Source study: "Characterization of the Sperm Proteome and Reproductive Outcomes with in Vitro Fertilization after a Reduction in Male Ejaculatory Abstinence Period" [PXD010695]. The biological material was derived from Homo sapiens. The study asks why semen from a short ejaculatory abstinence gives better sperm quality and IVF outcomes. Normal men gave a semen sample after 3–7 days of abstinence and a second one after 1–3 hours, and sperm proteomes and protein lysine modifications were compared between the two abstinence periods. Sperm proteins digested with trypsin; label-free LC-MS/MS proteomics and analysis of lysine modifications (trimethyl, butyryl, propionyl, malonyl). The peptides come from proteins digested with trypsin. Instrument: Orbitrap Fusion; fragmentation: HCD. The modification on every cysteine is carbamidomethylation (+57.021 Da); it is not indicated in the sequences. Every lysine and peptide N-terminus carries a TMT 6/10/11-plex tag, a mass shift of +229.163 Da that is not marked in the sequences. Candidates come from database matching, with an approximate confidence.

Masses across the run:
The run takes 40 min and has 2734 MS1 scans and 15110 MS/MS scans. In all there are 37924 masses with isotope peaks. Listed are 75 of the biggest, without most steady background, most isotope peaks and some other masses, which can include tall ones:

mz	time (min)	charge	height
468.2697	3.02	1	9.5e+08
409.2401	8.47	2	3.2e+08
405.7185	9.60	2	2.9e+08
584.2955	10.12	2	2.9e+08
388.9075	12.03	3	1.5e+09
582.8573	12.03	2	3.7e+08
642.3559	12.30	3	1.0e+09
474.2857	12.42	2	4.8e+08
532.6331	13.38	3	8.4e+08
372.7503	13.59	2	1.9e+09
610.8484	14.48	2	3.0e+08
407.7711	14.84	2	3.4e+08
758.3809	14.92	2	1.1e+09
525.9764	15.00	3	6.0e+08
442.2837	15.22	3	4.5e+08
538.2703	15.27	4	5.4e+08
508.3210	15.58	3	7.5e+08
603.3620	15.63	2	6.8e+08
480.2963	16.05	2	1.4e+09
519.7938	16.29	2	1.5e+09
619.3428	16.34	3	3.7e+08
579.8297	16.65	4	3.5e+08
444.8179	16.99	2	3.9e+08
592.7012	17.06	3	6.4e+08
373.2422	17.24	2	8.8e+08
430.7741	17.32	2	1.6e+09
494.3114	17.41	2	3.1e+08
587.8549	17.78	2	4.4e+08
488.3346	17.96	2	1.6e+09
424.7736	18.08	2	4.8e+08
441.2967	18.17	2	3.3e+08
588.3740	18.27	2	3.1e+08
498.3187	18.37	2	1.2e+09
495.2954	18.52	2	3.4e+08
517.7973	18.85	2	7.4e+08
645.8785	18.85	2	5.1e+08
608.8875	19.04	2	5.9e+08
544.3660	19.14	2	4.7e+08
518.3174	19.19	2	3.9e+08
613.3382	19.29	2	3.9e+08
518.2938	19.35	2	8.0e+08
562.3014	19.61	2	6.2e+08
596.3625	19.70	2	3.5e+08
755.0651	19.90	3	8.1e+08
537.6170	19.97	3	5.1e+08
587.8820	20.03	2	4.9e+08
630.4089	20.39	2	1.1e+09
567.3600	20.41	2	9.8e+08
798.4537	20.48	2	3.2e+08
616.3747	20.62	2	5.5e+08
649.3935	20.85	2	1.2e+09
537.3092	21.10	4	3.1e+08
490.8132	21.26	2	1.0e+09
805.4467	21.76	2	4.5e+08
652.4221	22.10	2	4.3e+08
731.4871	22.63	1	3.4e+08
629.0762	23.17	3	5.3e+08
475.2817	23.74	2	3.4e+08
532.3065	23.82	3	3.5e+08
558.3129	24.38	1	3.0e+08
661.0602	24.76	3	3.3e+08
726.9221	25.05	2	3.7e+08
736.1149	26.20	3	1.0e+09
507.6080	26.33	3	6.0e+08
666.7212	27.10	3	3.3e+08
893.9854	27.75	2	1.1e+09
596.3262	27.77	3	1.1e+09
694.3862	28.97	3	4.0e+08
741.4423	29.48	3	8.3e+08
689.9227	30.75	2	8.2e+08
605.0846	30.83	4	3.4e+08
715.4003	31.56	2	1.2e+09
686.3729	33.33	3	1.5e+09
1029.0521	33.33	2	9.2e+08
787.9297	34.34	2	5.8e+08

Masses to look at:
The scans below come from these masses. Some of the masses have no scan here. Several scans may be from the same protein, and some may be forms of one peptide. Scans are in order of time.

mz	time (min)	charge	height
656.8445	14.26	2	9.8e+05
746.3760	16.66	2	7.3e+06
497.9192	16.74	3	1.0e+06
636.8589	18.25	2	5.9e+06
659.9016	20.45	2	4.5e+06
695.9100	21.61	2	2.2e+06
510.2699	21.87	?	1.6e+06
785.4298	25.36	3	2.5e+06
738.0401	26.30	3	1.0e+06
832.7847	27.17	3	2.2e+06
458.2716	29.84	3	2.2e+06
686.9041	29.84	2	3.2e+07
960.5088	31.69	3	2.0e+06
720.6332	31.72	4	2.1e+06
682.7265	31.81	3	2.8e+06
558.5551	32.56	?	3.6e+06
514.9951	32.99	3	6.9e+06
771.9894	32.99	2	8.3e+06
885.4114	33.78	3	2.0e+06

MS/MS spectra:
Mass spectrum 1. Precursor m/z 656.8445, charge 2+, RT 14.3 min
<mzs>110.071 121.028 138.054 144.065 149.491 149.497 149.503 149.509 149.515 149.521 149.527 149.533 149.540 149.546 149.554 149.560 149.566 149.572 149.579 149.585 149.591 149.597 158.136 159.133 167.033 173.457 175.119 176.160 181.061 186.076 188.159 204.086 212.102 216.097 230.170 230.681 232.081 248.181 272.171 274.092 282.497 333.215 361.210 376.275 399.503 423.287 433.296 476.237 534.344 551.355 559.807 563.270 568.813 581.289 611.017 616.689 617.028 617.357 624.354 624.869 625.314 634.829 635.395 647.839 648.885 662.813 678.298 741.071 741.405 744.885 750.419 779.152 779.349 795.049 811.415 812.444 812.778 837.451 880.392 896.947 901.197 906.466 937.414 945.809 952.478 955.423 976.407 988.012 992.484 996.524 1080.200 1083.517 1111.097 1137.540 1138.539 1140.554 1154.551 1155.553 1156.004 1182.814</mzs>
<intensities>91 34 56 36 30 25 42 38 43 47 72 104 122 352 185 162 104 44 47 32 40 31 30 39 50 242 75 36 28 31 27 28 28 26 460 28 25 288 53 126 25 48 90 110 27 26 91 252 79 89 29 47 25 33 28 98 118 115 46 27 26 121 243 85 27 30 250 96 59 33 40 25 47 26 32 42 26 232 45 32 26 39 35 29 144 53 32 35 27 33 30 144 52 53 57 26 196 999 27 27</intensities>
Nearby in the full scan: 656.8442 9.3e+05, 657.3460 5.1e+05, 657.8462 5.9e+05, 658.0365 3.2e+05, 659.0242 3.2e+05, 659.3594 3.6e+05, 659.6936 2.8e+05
Labelled peaks: 376.275 is y1 | 433.296 is y2 | 534.344 is y3 | 635.395 is y4 | 750.419 is y5 | 837.451 is y6 | 952.478 is y7 | 361.210 is b1 | 476.237 is b2 | 563.270 is b3 | 678.298 is b4 | 779.349 is b5 | 880.392 is b6 | 937.414 is b7 | 333.215 is a1 | 647.839 is precursor-H2O++ | 230.170 is whole tag
Peptide matches:
* MDSDTTGK (prob. 99%)

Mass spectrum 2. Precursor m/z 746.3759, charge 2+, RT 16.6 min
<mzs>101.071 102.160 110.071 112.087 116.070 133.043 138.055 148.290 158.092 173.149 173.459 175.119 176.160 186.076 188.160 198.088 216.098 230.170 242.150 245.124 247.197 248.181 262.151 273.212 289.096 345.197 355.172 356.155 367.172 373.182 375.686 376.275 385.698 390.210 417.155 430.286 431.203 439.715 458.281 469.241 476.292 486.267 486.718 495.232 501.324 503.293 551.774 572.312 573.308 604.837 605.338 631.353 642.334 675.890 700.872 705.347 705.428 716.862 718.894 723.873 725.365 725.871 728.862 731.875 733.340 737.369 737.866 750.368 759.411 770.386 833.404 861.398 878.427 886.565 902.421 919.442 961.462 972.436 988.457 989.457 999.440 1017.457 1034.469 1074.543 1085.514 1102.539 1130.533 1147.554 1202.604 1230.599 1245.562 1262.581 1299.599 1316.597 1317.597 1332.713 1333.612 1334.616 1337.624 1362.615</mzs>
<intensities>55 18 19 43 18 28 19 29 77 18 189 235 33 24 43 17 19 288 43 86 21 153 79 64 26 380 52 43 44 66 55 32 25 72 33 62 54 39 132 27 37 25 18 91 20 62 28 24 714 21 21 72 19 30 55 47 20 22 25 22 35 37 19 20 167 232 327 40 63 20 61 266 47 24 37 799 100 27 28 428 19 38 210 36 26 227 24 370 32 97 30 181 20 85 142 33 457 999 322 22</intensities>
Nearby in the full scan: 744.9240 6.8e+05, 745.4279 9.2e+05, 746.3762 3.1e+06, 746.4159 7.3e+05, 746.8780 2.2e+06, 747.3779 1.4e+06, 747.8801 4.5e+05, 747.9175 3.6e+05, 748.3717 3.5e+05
Labelled peaks: 175.119 is y1 | 262.151 is y2 | 390.210 is y3 | 503.293 is y4 | 631.353 is y5 | 759.411 is y6 | 919.442 is y7 | 1034.469 is y8 | 1147.554 is y9 | 345.197 is b1 | 458.281 is b2 | 573.308 is b3 | 733.340 is b4 | 861.398 is b5 | 989.457 is b6 | 1102.539 is b7 | 1230.599 is b8 | 158.092 is y1-NH3 | 245.124 is y2-NH3 | 373.182 is y3-NH3 | 486.267 is y4-NH3 | 902.421 is y7-NH3 | 1130.533 is y9-NH3 | 972.436 is b6-NH3 | 1085.514 is b7-NH3 | 430.286 is a2 | 705.347 is a4 | 833.404 is a5 | 961.462 is a6 | 1074.543 is a7 | 1202.604 is a8 | 737.369 is precursor-H2O++ | 737.866 is precursor-NH3++ | 198.088 is int(QS-H2O) | 216.098 is int(QS) | 242.150 is int(QL) | 289.096 is int(CQ) | 417.155 is int(CQQ) | 101.071 is imm(Q) | 112.087 is imm(R-NH3) | 133.043 is imm(C(cam)) | 230.170 is whole tag
Peptide matches:
* DLDCQQLQSR (prob. 99%)

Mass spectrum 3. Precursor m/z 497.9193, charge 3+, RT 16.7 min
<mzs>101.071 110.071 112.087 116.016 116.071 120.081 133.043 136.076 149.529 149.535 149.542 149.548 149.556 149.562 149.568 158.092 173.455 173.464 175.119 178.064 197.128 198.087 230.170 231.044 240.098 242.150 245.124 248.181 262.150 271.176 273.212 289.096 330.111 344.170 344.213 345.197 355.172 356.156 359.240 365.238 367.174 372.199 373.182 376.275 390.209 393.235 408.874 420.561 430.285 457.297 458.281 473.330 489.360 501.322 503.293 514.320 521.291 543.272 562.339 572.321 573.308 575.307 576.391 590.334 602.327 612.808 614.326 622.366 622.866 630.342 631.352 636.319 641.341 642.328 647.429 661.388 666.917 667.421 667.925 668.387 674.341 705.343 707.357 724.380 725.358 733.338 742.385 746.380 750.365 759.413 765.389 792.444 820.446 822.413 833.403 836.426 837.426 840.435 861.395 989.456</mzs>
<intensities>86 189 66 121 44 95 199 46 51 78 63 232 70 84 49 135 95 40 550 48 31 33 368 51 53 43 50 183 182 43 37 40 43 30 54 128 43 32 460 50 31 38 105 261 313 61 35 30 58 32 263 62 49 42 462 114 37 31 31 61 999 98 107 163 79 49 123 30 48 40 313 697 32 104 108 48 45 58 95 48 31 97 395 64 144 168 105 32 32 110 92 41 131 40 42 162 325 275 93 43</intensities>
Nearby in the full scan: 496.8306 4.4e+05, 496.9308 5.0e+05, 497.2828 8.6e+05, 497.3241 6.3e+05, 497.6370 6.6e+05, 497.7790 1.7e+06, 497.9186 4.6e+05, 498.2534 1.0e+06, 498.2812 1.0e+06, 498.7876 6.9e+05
Same neutral mass as scan 2, in a different charge state and at about the same time. The peaks in common include scan 2's b5, b6, y1, y2, y3, y4, y5 and y6.
Labelled peaks: 175.119 is y1 | 262.150 is y2 | 390.209 is y3 | 503.293 is y4 | 631.352 is y5 | 759.413 is y6 | 345.197 is b1 | 458.281 is b2 | 573.308 is b3 | 733.338 is b4 | 861.395 is b5 | 989.456 is b6 | 158.092 is y1-NH3 | 245.124 is y2-NH3 | 372.199 is y3-H2O | 373.182 is y3-NH3 | 614.326 is y5-NH3 | 742.385 is y6-NH3 | 430.285 is a2 | 705.343 is a4 | 833.403 is a5 | 746.380 is precursor++ | 101.071 is imm(Q) | 112.087 is imm(R-NH3) | 133.043 is imm(C(cam)) | 230.170 is whole tag
Peptide matches:
* DLDCQQLQSR (prob. 99%)

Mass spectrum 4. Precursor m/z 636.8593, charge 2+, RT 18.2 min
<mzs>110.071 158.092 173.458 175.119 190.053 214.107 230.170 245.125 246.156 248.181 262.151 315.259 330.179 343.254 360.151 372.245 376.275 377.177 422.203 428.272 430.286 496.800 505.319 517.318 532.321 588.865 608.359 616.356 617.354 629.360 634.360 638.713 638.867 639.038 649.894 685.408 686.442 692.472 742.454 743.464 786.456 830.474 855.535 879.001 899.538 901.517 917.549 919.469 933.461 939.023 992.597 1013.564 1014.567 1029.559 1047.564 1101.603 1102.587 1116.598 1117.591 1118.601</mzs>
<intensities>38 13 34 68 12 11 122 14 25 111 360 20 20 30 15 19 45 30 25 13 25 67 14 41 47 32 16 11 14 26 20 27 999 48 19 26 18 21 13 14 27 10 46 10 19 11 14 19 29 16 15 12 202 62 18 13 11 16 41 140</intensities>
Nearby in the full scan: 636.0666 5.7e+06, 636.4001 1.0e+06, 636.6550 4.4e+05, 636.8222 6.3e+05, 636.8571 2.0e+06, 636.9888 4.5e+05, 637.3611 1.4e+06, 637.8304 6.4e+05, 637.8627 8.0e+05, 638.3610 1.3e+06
Labelled peaks: no assignments
Peptide matches: not identified

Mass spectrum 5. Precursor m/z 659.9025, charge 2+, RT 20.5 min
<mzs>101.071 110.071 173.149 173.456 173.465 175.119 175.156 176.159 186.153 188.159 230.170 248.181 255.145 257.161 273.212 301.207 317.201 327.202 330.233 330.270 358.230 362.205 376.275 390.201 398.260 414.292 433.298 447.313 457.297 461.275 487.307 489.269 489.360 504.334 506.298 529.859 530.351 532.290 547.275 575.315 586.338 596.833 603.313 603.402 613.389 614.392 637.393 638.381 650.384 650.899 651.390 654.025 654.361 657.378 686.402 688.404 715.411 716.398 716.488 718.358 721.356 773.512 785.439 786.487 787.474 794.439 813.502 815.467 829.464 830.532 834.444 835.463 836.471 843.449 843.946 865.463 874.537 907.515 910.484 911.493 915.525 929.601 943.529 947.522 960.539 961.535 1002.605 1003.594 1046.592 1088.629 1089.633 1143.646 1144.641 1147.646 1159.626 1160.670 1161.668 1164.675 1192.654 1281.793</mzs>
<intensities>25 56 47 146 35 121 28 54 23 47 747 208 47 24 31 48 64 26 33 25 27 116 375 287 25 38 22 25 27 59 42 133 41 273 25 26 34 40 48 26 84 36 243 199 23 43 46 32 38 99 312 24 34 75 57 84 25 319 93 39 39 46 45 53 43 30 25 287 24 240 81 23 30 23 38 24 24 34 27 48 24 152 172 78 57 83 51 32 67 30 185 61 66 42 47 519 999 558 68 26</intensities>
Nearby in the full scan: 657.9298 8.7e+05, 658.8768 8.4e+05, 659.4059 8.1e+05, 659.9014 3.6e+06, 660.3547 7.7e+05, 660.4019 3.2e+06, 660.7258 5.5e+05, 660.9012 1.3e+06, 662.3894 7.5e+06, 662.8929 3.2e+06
Labelled peaks: 376.275 is y1 | 504.334 is y2 | 603.402 is y3 | 716.488 is y4 | 830.532 is y5 | 929.601 is y6 | 390.201 is b1 | 489.269 is b2 | 603.313 is b3 | 716.398 is b4 | 815.467 is b5 | 943.529 is b6 | 487.307 is y2-NH3 | 813.502 is y5-NH3 | 362.205 is a1 | 461.275 is a2 | 575.315 is a3 | 688.404 is a4 | 787.474 is a5 | 915.525 is a6 | 650.899 is precursor-H2O++ | 651.390 is precursor-NH3++ | 327.202 is int(VNL) | 101.071 is imm(Q) | 230.170 is whole tag
Peptide matches:
* CVNLVQK (prob. 99%)

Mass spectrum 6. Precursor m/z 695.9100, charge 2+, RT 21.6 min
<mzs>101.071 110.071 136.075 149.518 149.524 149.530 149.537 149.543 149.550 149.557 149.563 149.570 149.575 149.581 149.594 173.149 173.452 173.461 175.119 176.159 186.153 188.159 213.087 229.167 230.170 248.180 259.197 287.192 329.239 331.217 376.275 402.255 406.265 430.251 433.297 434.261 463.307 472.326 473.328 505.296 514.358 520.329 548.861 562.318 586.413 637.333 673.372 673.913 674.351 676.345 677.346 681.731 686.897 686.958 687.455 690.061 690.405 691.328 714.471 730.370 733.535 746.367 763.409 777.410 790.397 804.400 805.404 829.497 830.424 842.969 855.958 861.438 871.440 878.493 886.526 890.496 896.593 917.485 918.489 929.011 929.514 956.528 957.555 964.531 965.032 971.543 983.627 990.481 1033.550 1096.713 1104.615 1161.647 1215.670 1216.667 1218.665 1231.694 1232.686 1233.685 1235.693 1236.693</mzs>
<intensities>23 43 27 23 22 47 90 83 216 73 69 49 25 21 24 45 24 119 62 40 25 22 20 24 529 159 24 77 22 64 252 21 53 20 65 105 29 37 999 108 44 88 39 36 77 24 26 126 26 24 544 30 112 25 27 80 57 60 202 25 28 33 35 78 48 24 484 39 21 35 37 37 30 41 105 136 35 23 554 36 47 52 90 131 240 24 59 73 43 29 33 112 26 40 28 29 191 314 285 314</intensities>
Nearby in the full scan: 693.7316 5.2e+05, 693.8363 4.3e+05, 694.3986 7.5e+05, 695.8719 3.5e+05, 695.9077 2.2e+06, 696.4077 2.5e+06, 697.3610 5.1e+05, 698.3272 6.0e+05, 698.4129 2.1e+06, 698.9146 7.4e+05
Labelled peaks: 376.275 is y1 | 473.328 is y2 | 586.413 is y3 | 714.471 is y4 | 829.497 is y5 | 886.526 is y6 | 957.555 is y7 | 1104.615 is y8 | 287.192 is b1 | 434.261 is b2 | 505.296 is b3 | 562.318 is b4 | 677.346 is b5 | 805.404 is b6 | 918.489 is b7 | 259.197 is a1 | 406.265 is a2 | 777.410 is a6 | 890.496 is a7 | 686.897 is precursor-H2O++ | 101.071 is imm(Q) | 230.170 is whole tag
Peptide matches:
* GFAGDQIPK (prob. 99%)

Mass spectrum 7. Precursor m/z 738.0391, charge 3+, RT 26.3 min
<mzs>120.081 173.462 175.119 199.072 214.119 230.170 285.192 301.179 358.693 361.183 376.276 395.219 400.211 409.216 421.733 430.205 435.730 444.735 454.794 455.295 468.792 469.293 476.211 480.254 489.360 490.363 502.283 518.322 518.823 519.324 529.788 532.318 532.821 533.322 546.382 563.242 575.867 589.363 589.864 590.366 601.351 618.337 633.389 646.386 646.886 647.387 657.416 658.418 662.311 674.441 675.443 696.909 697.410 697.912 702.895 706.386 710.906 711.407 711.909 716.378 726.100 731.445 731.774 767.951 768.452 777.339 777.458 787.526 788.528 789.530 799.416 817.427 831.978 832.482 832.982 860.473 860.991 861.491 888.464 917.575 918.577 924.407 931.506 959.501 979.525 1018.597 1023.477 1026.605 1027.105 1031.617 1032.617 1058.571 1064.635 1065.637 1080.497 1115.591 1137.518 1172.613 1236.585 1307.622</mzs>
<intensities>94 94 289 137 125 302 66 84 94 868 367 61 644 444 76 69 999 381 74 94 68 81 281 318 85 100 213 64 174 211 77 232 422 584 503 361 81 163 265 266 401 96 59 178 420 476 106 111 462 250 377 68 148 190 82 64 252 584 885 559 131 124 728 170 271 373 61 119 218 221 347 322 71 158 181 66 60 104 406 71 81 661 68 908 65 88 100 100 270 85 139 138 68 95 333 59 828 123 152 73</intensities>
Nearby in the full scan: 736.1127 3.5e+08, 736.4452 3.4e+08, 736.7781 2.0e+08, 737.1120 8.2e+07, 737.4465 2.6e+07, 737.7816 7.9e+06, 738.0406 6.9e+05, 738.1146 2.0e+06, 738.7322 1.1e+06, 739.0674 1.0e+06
Labelled peaks: no assignments
Peptide matches: not identified

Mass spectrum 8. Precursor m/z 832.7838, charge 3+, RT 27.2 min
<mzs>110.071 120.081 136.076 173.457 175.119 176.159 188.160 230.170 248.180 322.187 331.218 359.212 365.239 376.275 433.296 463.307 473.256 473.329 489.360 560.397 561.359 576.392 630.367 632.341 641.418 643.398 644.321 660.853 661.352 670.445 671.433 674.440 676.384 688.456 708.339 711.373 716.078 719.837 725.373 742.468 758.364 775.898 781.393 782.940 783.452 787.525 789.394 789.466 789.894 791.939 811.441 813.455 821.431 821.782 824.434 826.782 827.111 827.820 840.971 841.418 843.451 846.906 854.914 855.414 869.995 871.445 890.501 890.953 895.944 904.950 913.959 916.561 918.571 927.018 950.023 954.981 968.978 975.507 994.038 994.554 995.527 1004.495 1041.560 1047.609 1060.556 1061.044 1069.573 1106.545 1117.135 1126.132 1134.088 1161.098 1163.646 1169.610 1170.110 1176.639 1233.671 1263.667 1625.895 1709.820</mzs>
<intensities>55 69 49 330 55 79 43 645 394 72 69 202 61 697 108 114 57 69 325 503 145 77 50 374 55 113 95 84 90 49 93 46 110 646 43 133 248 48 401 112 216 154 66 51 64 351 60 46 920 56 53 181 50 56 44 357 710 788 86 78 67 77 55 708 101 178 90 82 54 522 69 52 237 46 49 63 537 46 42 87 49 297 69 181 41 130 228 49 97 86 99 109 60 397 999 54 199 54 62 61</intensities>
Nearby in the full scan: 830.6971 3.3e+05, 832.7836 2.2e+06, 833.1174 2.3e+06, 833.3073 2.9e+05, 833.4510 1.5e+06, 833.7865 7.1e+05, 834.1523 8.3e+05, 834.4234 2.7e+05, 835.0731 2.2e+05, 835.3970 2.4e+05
Labelled peaks: no assignments
Peptide matches: unidentified

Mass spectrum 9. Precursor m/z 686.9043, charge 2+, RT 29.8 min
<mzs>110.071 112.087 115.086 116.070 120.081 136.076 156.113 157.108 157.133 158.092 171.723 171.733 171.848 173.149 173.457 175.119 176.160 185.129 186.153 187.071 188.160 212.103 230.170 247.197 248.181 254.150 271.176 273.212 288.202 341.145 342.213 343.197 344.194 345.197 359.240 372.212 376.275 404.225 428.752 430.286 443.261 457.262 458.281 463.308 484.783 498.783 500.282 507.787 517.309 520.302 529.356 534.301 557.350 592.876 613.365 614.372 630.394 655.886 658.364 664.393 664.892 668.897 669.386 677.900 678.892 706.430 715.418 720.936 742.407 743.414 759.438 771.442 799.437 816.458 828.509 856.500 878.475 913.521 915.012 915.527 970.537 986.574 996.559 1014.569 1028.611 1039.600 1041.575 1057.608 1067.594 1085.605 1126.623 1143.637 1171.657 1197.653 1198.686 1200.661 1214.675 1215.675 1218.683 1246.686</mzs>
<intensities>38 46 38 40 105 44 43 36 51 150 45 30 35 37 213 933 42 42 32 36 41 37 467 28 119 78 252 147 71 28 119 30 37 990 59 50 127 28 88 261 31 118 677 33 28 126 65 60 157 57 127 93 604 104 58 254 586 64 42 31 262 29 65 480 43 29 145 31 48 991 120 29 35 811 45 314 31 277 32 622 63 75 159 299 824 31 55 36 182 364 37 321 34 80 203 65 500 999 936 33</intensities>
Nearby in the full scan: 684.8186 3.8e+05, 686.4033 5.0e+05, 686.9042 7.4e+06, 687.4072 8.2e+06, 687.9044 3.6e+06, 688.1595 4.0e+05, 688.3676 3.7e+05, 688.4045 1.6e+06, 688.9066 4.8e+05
Labelled peaks: 175.119 is y1 | 288.202 is y2 | 359.240 is y3 | 517.309 is y5 | 630.394 is y6 | 759.438 is y7 | 816.458 is y8 | 915.527 is y9 | 1028.611 is y10 | 345.197 is b1 | 458.281 is b2 | 557.350 is b3 | 614.372 is b4 | 743.414 is b5 | 856.500 is b6 | 913.521 is b7 | 1014.569 is b8 | 1085.605 is b9 | 1198.686 is b10 | 157.108 is y1-H2O | 158.092 is y1-NH3 | 271.176 is y2-NH3 | 342.213 is y3-NH3 | 443.261 is y4-NH3 | 500.282 is y5-NH3 | 613.365 is y6-NH3 | 742.407 is y7-NH3 | 799.437 is y8-NH3 | 996.559 is b8-H2O | 1067.594 is b9-H2O | 430.286 is a2 | 529.356 is a3 | 715.418 is a5 | 828.509 is a6 | 986.574 is a8 | 1057.608 is a9 | 677.900 is precursor-H2O++ | 157.133 is int(AL-CO) | 185.129 is int(AL) | 187.071 is int(GE) | 343.197 is int(LGTA) | 112.087 is imm(R-NH3) | 230.170 is whole tag
Peptide matches:
* DLVGELGTALR (prob. 99%)

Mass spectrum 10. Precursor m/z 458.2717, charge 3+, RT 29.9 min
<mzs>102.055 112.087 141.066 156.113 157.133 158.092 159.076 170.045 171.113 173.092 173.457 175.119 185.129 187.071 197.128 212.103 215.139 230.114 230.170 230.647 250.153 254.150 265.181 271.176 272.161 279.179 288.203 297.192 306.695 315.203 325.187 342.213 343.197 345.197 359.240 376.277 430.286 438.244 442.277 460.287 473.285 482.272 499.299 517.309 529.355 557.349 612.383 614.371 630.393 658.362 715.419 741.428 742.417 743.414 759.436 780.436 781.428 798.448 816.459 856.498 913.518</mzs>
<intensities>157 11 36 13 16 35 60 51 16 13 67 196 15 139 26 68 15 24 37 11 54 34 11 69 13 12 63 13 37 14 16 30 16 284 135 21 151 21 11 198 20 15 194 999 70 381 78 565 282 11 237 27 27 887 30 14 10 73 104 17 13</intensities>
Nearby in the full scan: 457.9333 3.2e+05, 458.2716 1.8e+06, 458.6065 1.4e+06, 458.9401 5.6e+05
Same neutral mass as scan 9, in a different charge state and at about the same time. Shared peaks include that scan's b7, y1, y2, y3, y5, y6, y7 and y8.
Labelled peaks: 175.119 is y1 | 288.203 is y2 | 359.240 is y3 | 460.287 is y4 | 230.647 is y4++ | 517.309 is y5 | 630.393 is y6 | 759.436 is y7 | 816.459 is y8 | 345.197 is b1 | 557.349 is b3 | 614.371 is b4 | 743.414 is b5 | 856.498 is b6 | 913.518 is b7 | 158.092 is y1-NH3 | 271.176 is y2-NH3 | 342.213 is y3-NH3 | 442.277 is y4-H2O | 499.299 is y5-H2O | 250.153 is y5-H2O++ | 612.383 is y6-H2O | 306.695 is y6-H2O++ | 741.428 is y7-H2O | 798.448 is y8-H2O | 430.286 is a2 | 529.355 is a3 | 715.419 is a5 | 141.066 is int(GT-H2O) | 157.133 is int(AL-CO) | 159.076 is int(GT) | 171.113 is int(LG) | 173.092 is int(TA) | 185.129 is int(AL) | 187.071 is int(GE) | 212.103 is int(GTA-H2O) | 230.114 is int(GTA) | 254.150 is int(LGT-H2O) | 272.161 is int(LGT) | 343.197 is int(LGTA) | 102.055 is imm(E) | 112.087 is imm(R-NH3) | 230.170 is whole tag
Peptide matches:
* DLVGELGTALR (prob. 99%)

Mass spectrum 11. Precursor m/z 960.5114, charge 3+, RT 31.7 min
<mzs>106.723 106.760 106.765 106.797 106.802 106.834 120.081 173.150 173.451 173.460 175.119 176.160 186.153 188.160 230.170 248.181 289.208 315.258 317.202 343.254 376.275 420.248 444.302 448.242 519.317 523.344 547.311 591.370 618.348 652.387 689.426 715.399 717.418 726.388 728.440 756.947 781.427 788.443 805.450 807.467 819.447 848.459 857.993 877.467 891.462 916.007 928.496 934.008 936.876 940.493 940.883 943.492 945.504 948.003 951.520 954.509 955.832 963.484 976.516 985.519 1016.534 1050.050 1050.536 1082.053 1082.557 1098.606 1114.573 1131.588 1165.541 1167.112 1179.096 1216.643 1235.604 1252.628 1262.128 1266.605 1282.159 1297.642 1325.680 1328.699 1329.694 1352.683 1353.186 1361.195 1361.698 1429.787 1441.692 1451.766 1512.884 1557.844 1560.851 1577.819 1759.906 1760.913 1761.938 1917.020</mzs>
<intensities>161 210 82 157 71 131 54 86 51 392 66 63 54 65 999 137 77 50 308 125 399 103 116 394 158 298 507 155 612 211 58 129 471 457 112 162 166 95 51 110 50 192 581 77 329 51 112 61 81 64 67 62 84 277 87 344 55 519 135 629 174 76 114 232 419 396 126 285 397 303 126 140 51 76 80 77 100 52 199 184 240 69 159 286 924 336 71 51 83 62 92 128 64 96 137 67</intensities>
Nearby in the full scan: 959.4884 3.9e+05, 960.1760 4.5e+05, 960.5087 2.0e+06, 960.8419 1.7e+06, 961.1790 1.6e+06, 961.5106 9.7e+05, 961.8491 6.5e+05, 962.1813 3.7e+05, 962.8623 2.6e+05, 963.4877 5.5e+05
Labelled peaks: 376.275 is y1 | 523.344 is y2 | 652.387 is y3 | 781.427 is y4 | 928.496 is y5 | 985.519 is y6 | 1098.606 is y7 | 728.440 is y8++ | 1512.884 is y9 | 756.947 is y9++ | 807.467 is y10++ | 857.993 is y11++ | 1917.020 is y13 | 1016.534 is y14++ | 1082.053 is y15++ | 1131.588 is y16++ | 1167.112 is y17++ | 1216.643 is y18++ | 1282.159 is y19++ | 317.202 is b1 | 448.242 is b2 | 547.311 is b3 | 618.348 is b4 | 717.418 is b5 | 848.459 is b6 | 963.484 is b7 | 1165.541 is b9 | 891.462 is b13++ | 948.003 is b14++ | 976.516 is b15++ | 1050.050 is b16++ | 1114.573 is b17++ | 1179.096 is b18++ | 1252.628 is b19++ | 289.208 is a1 | 420.248 is a2 | 519.317 is a3 | 689.426 is a5 | 954.509 is precursor-H2O+++ | 120.081 is imm(F) | 230.170 is whole tag | 1082.557 is y15++ isotope
Peptide matches:
* SMVAVMDSDTTGKLGFEEFK (prob. 99%)

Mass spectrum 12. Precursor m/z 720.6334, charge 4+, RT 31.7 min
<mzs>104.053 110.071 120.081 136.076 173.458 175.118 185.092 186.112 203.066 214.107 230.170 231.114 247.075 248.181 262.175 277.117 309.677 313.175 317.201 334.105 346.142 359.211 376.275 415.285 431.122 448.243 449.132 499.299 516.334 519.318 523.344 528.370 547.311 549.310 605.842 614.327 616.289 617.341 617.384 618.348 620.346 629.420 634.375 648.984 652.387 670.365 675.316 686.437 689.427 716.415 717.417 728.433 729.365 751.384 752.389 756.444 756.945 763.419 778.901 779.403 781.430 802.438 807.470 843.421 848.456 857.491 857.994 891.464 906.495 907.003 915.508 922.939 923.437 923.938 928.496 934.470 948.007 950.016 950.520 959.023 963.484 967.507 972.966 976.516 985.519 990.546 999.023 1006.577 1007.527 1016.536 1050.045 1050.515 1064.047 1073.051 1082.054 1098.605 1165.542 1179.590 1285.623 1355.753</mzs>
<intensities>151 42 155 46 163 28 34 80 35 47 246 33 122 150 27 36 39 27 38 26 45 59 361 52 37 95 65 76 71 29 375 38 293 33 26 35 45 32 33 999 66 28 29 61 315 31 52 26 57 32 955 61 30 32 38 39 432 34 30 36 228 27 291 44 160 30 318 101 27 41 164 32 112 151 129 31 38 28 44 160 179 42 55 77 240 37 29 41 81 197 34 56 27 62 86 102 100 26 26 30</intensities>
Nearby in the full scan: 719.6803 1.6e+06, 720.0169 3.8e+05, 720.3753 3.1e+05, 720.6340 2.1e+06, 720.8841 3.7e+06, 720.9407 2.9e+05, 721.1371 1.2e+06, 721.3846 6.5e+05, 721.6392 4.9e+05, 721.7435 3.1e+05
The same neutral mass as scan 11, in a different charge state and at about the same time. The peaks in common include that scan's y6, y7, y8++, y9++, y10++, y11++, y14++ and y15++.
Labelled peaks: 376.275 is y1 | 523.344 is y2 | 262.175 is y2++ | 652.387 is y3 | 781.430 is y4 | 928.496 is y5 | 985.519 is y6 | 1098.605 is y7 | 728.433 is y8++ | 756.945 is y9++ | 807.470 is y10++ | 857.994 is y11++ | 915.508 is y12++ | 959.023 is y13++ | 1016.536 is y14++ | 1082.054 is y15++ | 317.201 is b1 | 448.243 is b2 | 547.311 is b3 | 618.348 is b4 | 717.417 is b5 | 848.456 is b6 | 963.484 is b7 | 1050.515 is b8 | 1165.542 is b9 | 891.464 is b13++ | 948.007 is b14++ | 976.516 is b15++ | 1050.045 is b16++ | 634.375 is y3-H2O | 763.419 is y4-H2O | 967.507 is y6-H2O | 906.495 is y12-H2O++ | 950.016 is y13-H2O++ | 1007.527 is y14-H2O++ | 1073.051 is y15-H2O++ | 519.318 is a3 | 689.427 is a5 | 203.066 is int(DS) | 231.114 is int(MV) | 247.075 is int(MD) | 277.117 is int(FE) | 334.105 is int(MDS) | 346.142 is int(VMD) | 415.285 is int(GK) | 449.132 is int(MDSD) | 516.334 is int(TGK) | 528.370 is int(GKL) | 617.384 is int(TTGK) | 629.420 is int(TGKL) | 104.053 is imm(M) | 120.081 is imm(F) | 230.170 is whole tag | 907.003 is y12-H2O++ isotope | 950.520 is y13-H2O++ isotope
Peptide matches:
* SMVAVMDSDTTGKLGFEEFK (prob. 99%)

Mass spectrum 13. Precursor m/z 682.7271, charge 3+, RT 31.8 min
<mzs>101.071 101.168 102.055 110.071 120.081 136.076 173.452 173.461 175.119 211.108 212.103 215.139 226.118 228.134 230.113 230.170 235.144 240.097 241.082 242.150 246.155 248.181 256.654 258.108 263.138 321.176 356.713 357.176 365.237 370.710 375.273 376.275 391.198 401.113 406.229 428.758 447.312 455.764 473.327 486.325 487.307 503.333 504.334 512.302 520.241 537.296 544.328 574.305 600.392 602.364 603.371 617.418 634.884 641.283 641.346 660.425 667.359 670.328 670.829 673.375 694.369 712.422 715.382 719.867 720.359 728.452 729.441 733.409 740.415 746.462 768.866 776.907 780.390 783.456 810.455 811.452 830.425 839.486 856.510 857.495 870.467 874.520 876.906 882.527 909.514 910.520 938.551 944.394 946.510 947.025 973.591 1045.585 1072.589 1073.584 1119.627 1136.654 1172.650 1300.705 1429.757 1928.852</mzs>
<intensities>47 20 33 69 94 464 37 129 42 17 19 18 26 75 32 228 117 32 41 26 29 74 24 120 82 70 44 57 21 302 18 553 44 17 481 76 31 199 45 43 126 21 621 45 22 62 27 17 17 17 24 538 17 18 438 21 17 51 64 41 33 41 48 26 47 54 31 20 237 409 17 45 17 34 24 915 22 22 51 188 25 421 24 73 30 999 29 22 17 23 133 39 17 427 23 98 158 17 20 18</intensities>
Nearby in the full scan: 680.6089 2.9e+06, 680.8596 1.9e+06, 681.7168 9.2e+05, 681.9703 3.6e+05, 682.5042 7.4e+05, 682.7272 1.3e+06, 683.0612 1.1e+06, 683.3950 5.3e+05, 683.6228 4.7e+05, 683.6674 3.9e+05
Labelled peaks: 376.275 is y1 | 504.334 is y2 | 617.418 is y3 | 746.462 is y4 | 874.520 is y5 | 973.591 is y6 | 1136.654 is y7 | 512.302 is b3 | 641.346 is b4 | 740.415 is b5 | 811.452 is b6 | 910.520 is b7 | 1073.584 is b8 | 1172.650 is b9 | 1300.705 is b10 | 1429.757 is b11 | 486.325 is y2-H2O | 600.392 is y3-NH3 | 728.452 is y4-H2O | 729.441 is y4-NH3 | 856.510 is y5-H2O | 857.495 is y5-NH3 | 428.758 is y5-H2O++ | 1119.627 is y7-NH3 | 712.422 is a5 | 783.456 is a6 | 882.527 is a7 | 1045.585 is a8 | 226.118 is int(PQ) | 228.134 is int(VQ) | 230.113 is int(QE-CO) | 235.144 is int(VY-CO) | 240.097 is int(QE-H2O) | 242.150 is int(LQ) | 258.108 is int(QE) | 263.138 is int(VY) | 357.176 is int(QEV) | 391.198 is int(YVQ) | 520.241 is int(YVQE) | 101.071 is imm(Q) | 102.055 is imm(E) | 136.076 is imm(Y) | 230.170 is whole tag
Peptide matches:
* GPQEVAVYVQELQK (prob. 99%)

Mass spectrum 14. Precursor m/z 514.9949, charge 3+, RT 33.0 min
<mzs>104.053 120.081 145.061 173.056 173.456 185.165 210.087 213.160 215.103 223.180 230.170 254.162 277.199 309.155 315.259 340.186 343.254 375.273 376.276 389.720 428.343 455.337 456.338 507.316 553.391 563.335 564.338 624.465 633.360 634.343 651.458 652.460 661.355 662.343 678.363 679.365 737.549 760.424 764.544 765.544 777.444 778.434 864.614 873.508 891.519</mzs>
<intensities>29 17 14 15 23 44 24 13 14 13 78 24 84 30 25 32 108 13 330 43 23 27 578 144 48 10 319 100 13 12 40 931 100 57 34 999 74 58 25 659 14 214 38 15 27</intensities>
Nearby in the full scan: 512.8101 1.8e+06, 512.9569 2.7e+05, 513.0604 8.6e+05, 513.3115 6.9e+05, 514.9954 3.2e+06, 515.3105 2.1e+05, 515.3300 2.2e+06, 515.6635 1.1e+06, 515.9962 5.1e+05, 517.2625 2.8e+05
Labelled peaks: 376.276 is y1 | 507.316 is y2 | 254.162 is y2++ | 564.338 is y3 | 679.365 is y4 | 340.186 is y4++ | 778.434 is y5 | 389.720 is y5++ | 891.519 is y6 | 343.254 is b1 | 456.338 is b2 | 553.391 is b3 | 652.460 is b4 | 765.544 is b5 | 864.614 is b6 | 661.355 is y4-H2O | 662.343 is y4-NH3 | 315.259 is a1 | 428.343 is a2 | 624.465 is a4 | 737.549 is a5 | 145.061 is int(N(deam)G-CO) | 173.056 is int(N(deam)G) | 185.165 is int(VL-CO) | 213.160 is int(VL) | 215.103 is int(VN(deam)) | 104.053 is imm(M) | 230.170 is whole tag
Peptide matches:
* LIPVLVN(deam)GMK (prob. 99%)

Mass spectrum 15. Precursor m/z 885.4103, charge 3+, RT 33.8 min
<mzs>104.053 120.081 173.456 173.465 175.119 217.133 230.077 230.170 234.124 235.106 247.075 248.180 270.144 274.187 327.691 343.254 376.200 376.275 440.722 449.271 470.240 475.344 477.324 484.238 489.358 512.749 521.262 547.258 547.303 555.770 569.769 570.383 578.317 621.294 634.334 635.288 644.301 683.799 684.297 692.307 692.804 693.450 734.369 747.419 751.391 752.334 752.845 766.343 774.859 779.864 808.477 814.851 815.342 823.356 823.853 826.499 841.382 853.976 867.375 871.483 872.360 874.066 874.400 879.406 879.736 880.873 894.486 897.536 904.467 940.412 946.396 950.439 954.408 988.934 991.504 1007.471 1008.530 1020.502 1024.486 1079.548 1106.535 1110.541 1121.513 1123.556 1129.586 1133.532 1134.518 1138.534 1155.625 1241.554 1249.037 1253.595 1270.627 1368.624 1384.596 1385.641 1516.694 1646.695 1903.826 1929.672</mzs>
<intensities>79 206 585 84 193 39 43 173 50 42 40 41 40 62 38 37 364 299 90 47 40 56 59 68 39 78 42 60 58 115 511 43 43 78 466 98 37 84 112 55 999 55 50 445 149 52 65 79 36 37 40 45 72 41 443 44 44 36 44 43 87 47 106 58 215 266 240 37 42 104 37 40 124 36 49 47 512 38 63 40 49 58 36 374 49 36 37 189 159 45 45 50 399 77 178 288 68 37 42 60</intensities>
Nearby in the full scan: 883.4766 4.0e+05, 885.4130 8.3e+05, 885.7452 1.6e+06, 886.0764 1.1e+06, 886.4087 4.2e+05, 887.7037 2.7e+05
Labelled peaks: 175.119 is y1 | 274.187 is y2 | 547.303 is y4 | 634.334 is y5 | 747.419 is y6 | 894.486 is y7 | 1008.530 is y8 | 1123.556 is y9 | 1270.627 is y10 | 1385.641 is y11 | 1516.694 is y12 | 1903.826 is y16 | 751.391 is b4 | 376.200 is b4++ | 440.722 is b5++ | 484.238 is b6++ | 1024.486 is b7 | 512.749 is b7++ | 1138.534 is b8 | 569.769 is b8++ | 635.288 is b9++ | 1384.596 is b10 | 692.804 is b10++ | 766.343 is b11++ | 1646.695 is b12 | 823.853 is b12++ | 880.873 is b13++ | 954.408 is b14++ | 991.504 is y8-NH3 | 1106.535 is y9-NH3 | 1253.595 is y10-NH3 | 1368.624 is y11-NH3 | 734.369 is b4-NH3 | 950.439 is b6-NH3 | 1007.471 is b7-NH3 | 1121.513 is b8-NH3 | 683.799 is b10-H2O++ | 684.297 is b10-NH3++ | 814.851 is b12-H2O++ | 815.342 is b12-NH3++ | 872.360 is b13-NH3++ | 1110.541 is a8 | 879.406 is precursor-H2O+++ | 879.736 is precursor-NH3+++ | 230.077 is int(DN) | 247.075 is int(MD) | 104.053 is imm(M) | 120.081 is imm(F) | 230.170 is whole tag
Peptide matches:
* RYSDESGNMDFDNFISCLVR (prob. 99%)

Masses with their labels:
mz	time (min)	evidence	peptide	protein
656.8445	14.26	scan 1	MDSDTTGK	CAPNS1 (or a close relative)
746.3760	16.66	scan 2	DLDCQQLQSR	EEA1
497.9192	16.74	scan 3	DLDCQQLQSR	EEA1
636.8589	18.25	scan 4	unknown	-
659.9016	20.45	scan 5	CVNLVQK	TNPO1
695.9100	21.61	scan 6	GFAGDQIPK	ACTR1B (or a close relative)
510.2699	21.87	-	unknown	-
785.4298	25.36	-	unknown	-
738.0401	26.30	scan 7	unknown	-
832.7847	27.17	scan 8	unknown	-
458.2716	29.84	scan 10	DLVGELGTALR	FUCA1
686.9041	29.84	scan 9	DLVGELGTALR	FUCA1
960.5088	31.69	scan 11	SMVAVMDSDTTGKLGFEEFK	CAPNS1
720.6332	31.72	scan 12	SMVAVMDSDTTGKLGFEEFK	CAPNS1
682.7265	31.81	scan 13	GPQEVAVYVQELQK	EEA1
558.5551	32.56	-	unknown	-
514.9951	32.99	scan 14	LIPVLVN(deam)GMK	TNPO1
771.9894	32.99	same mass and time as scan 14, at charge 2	LIPVLVN(deam)GMK	TNPO1
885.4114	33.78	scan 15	RYSDESGNMDFDNFISCLVR	CAPNS1

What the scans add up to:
- Scans 1, 11, 12 and 15: 3 peptides of Calpain small subunit 1 (CAPNS1, P04632). These scans cover residues 146-165 and 216-235 of its 268 residues. 1 of the peptides could also come from a close relative.
- Scans 2, 3 and 13: 2 peptides of Early endosome antigen 1 (EEA1, Q15075). These scans cover residues 279-292 and 343-352 of its 1411 residues.
- Scans 5 and 14: 2 peptides of Transportin-1 (TNPO1, Q92973). These scans cover residues 308-317 and 620-626 of its 898 residues.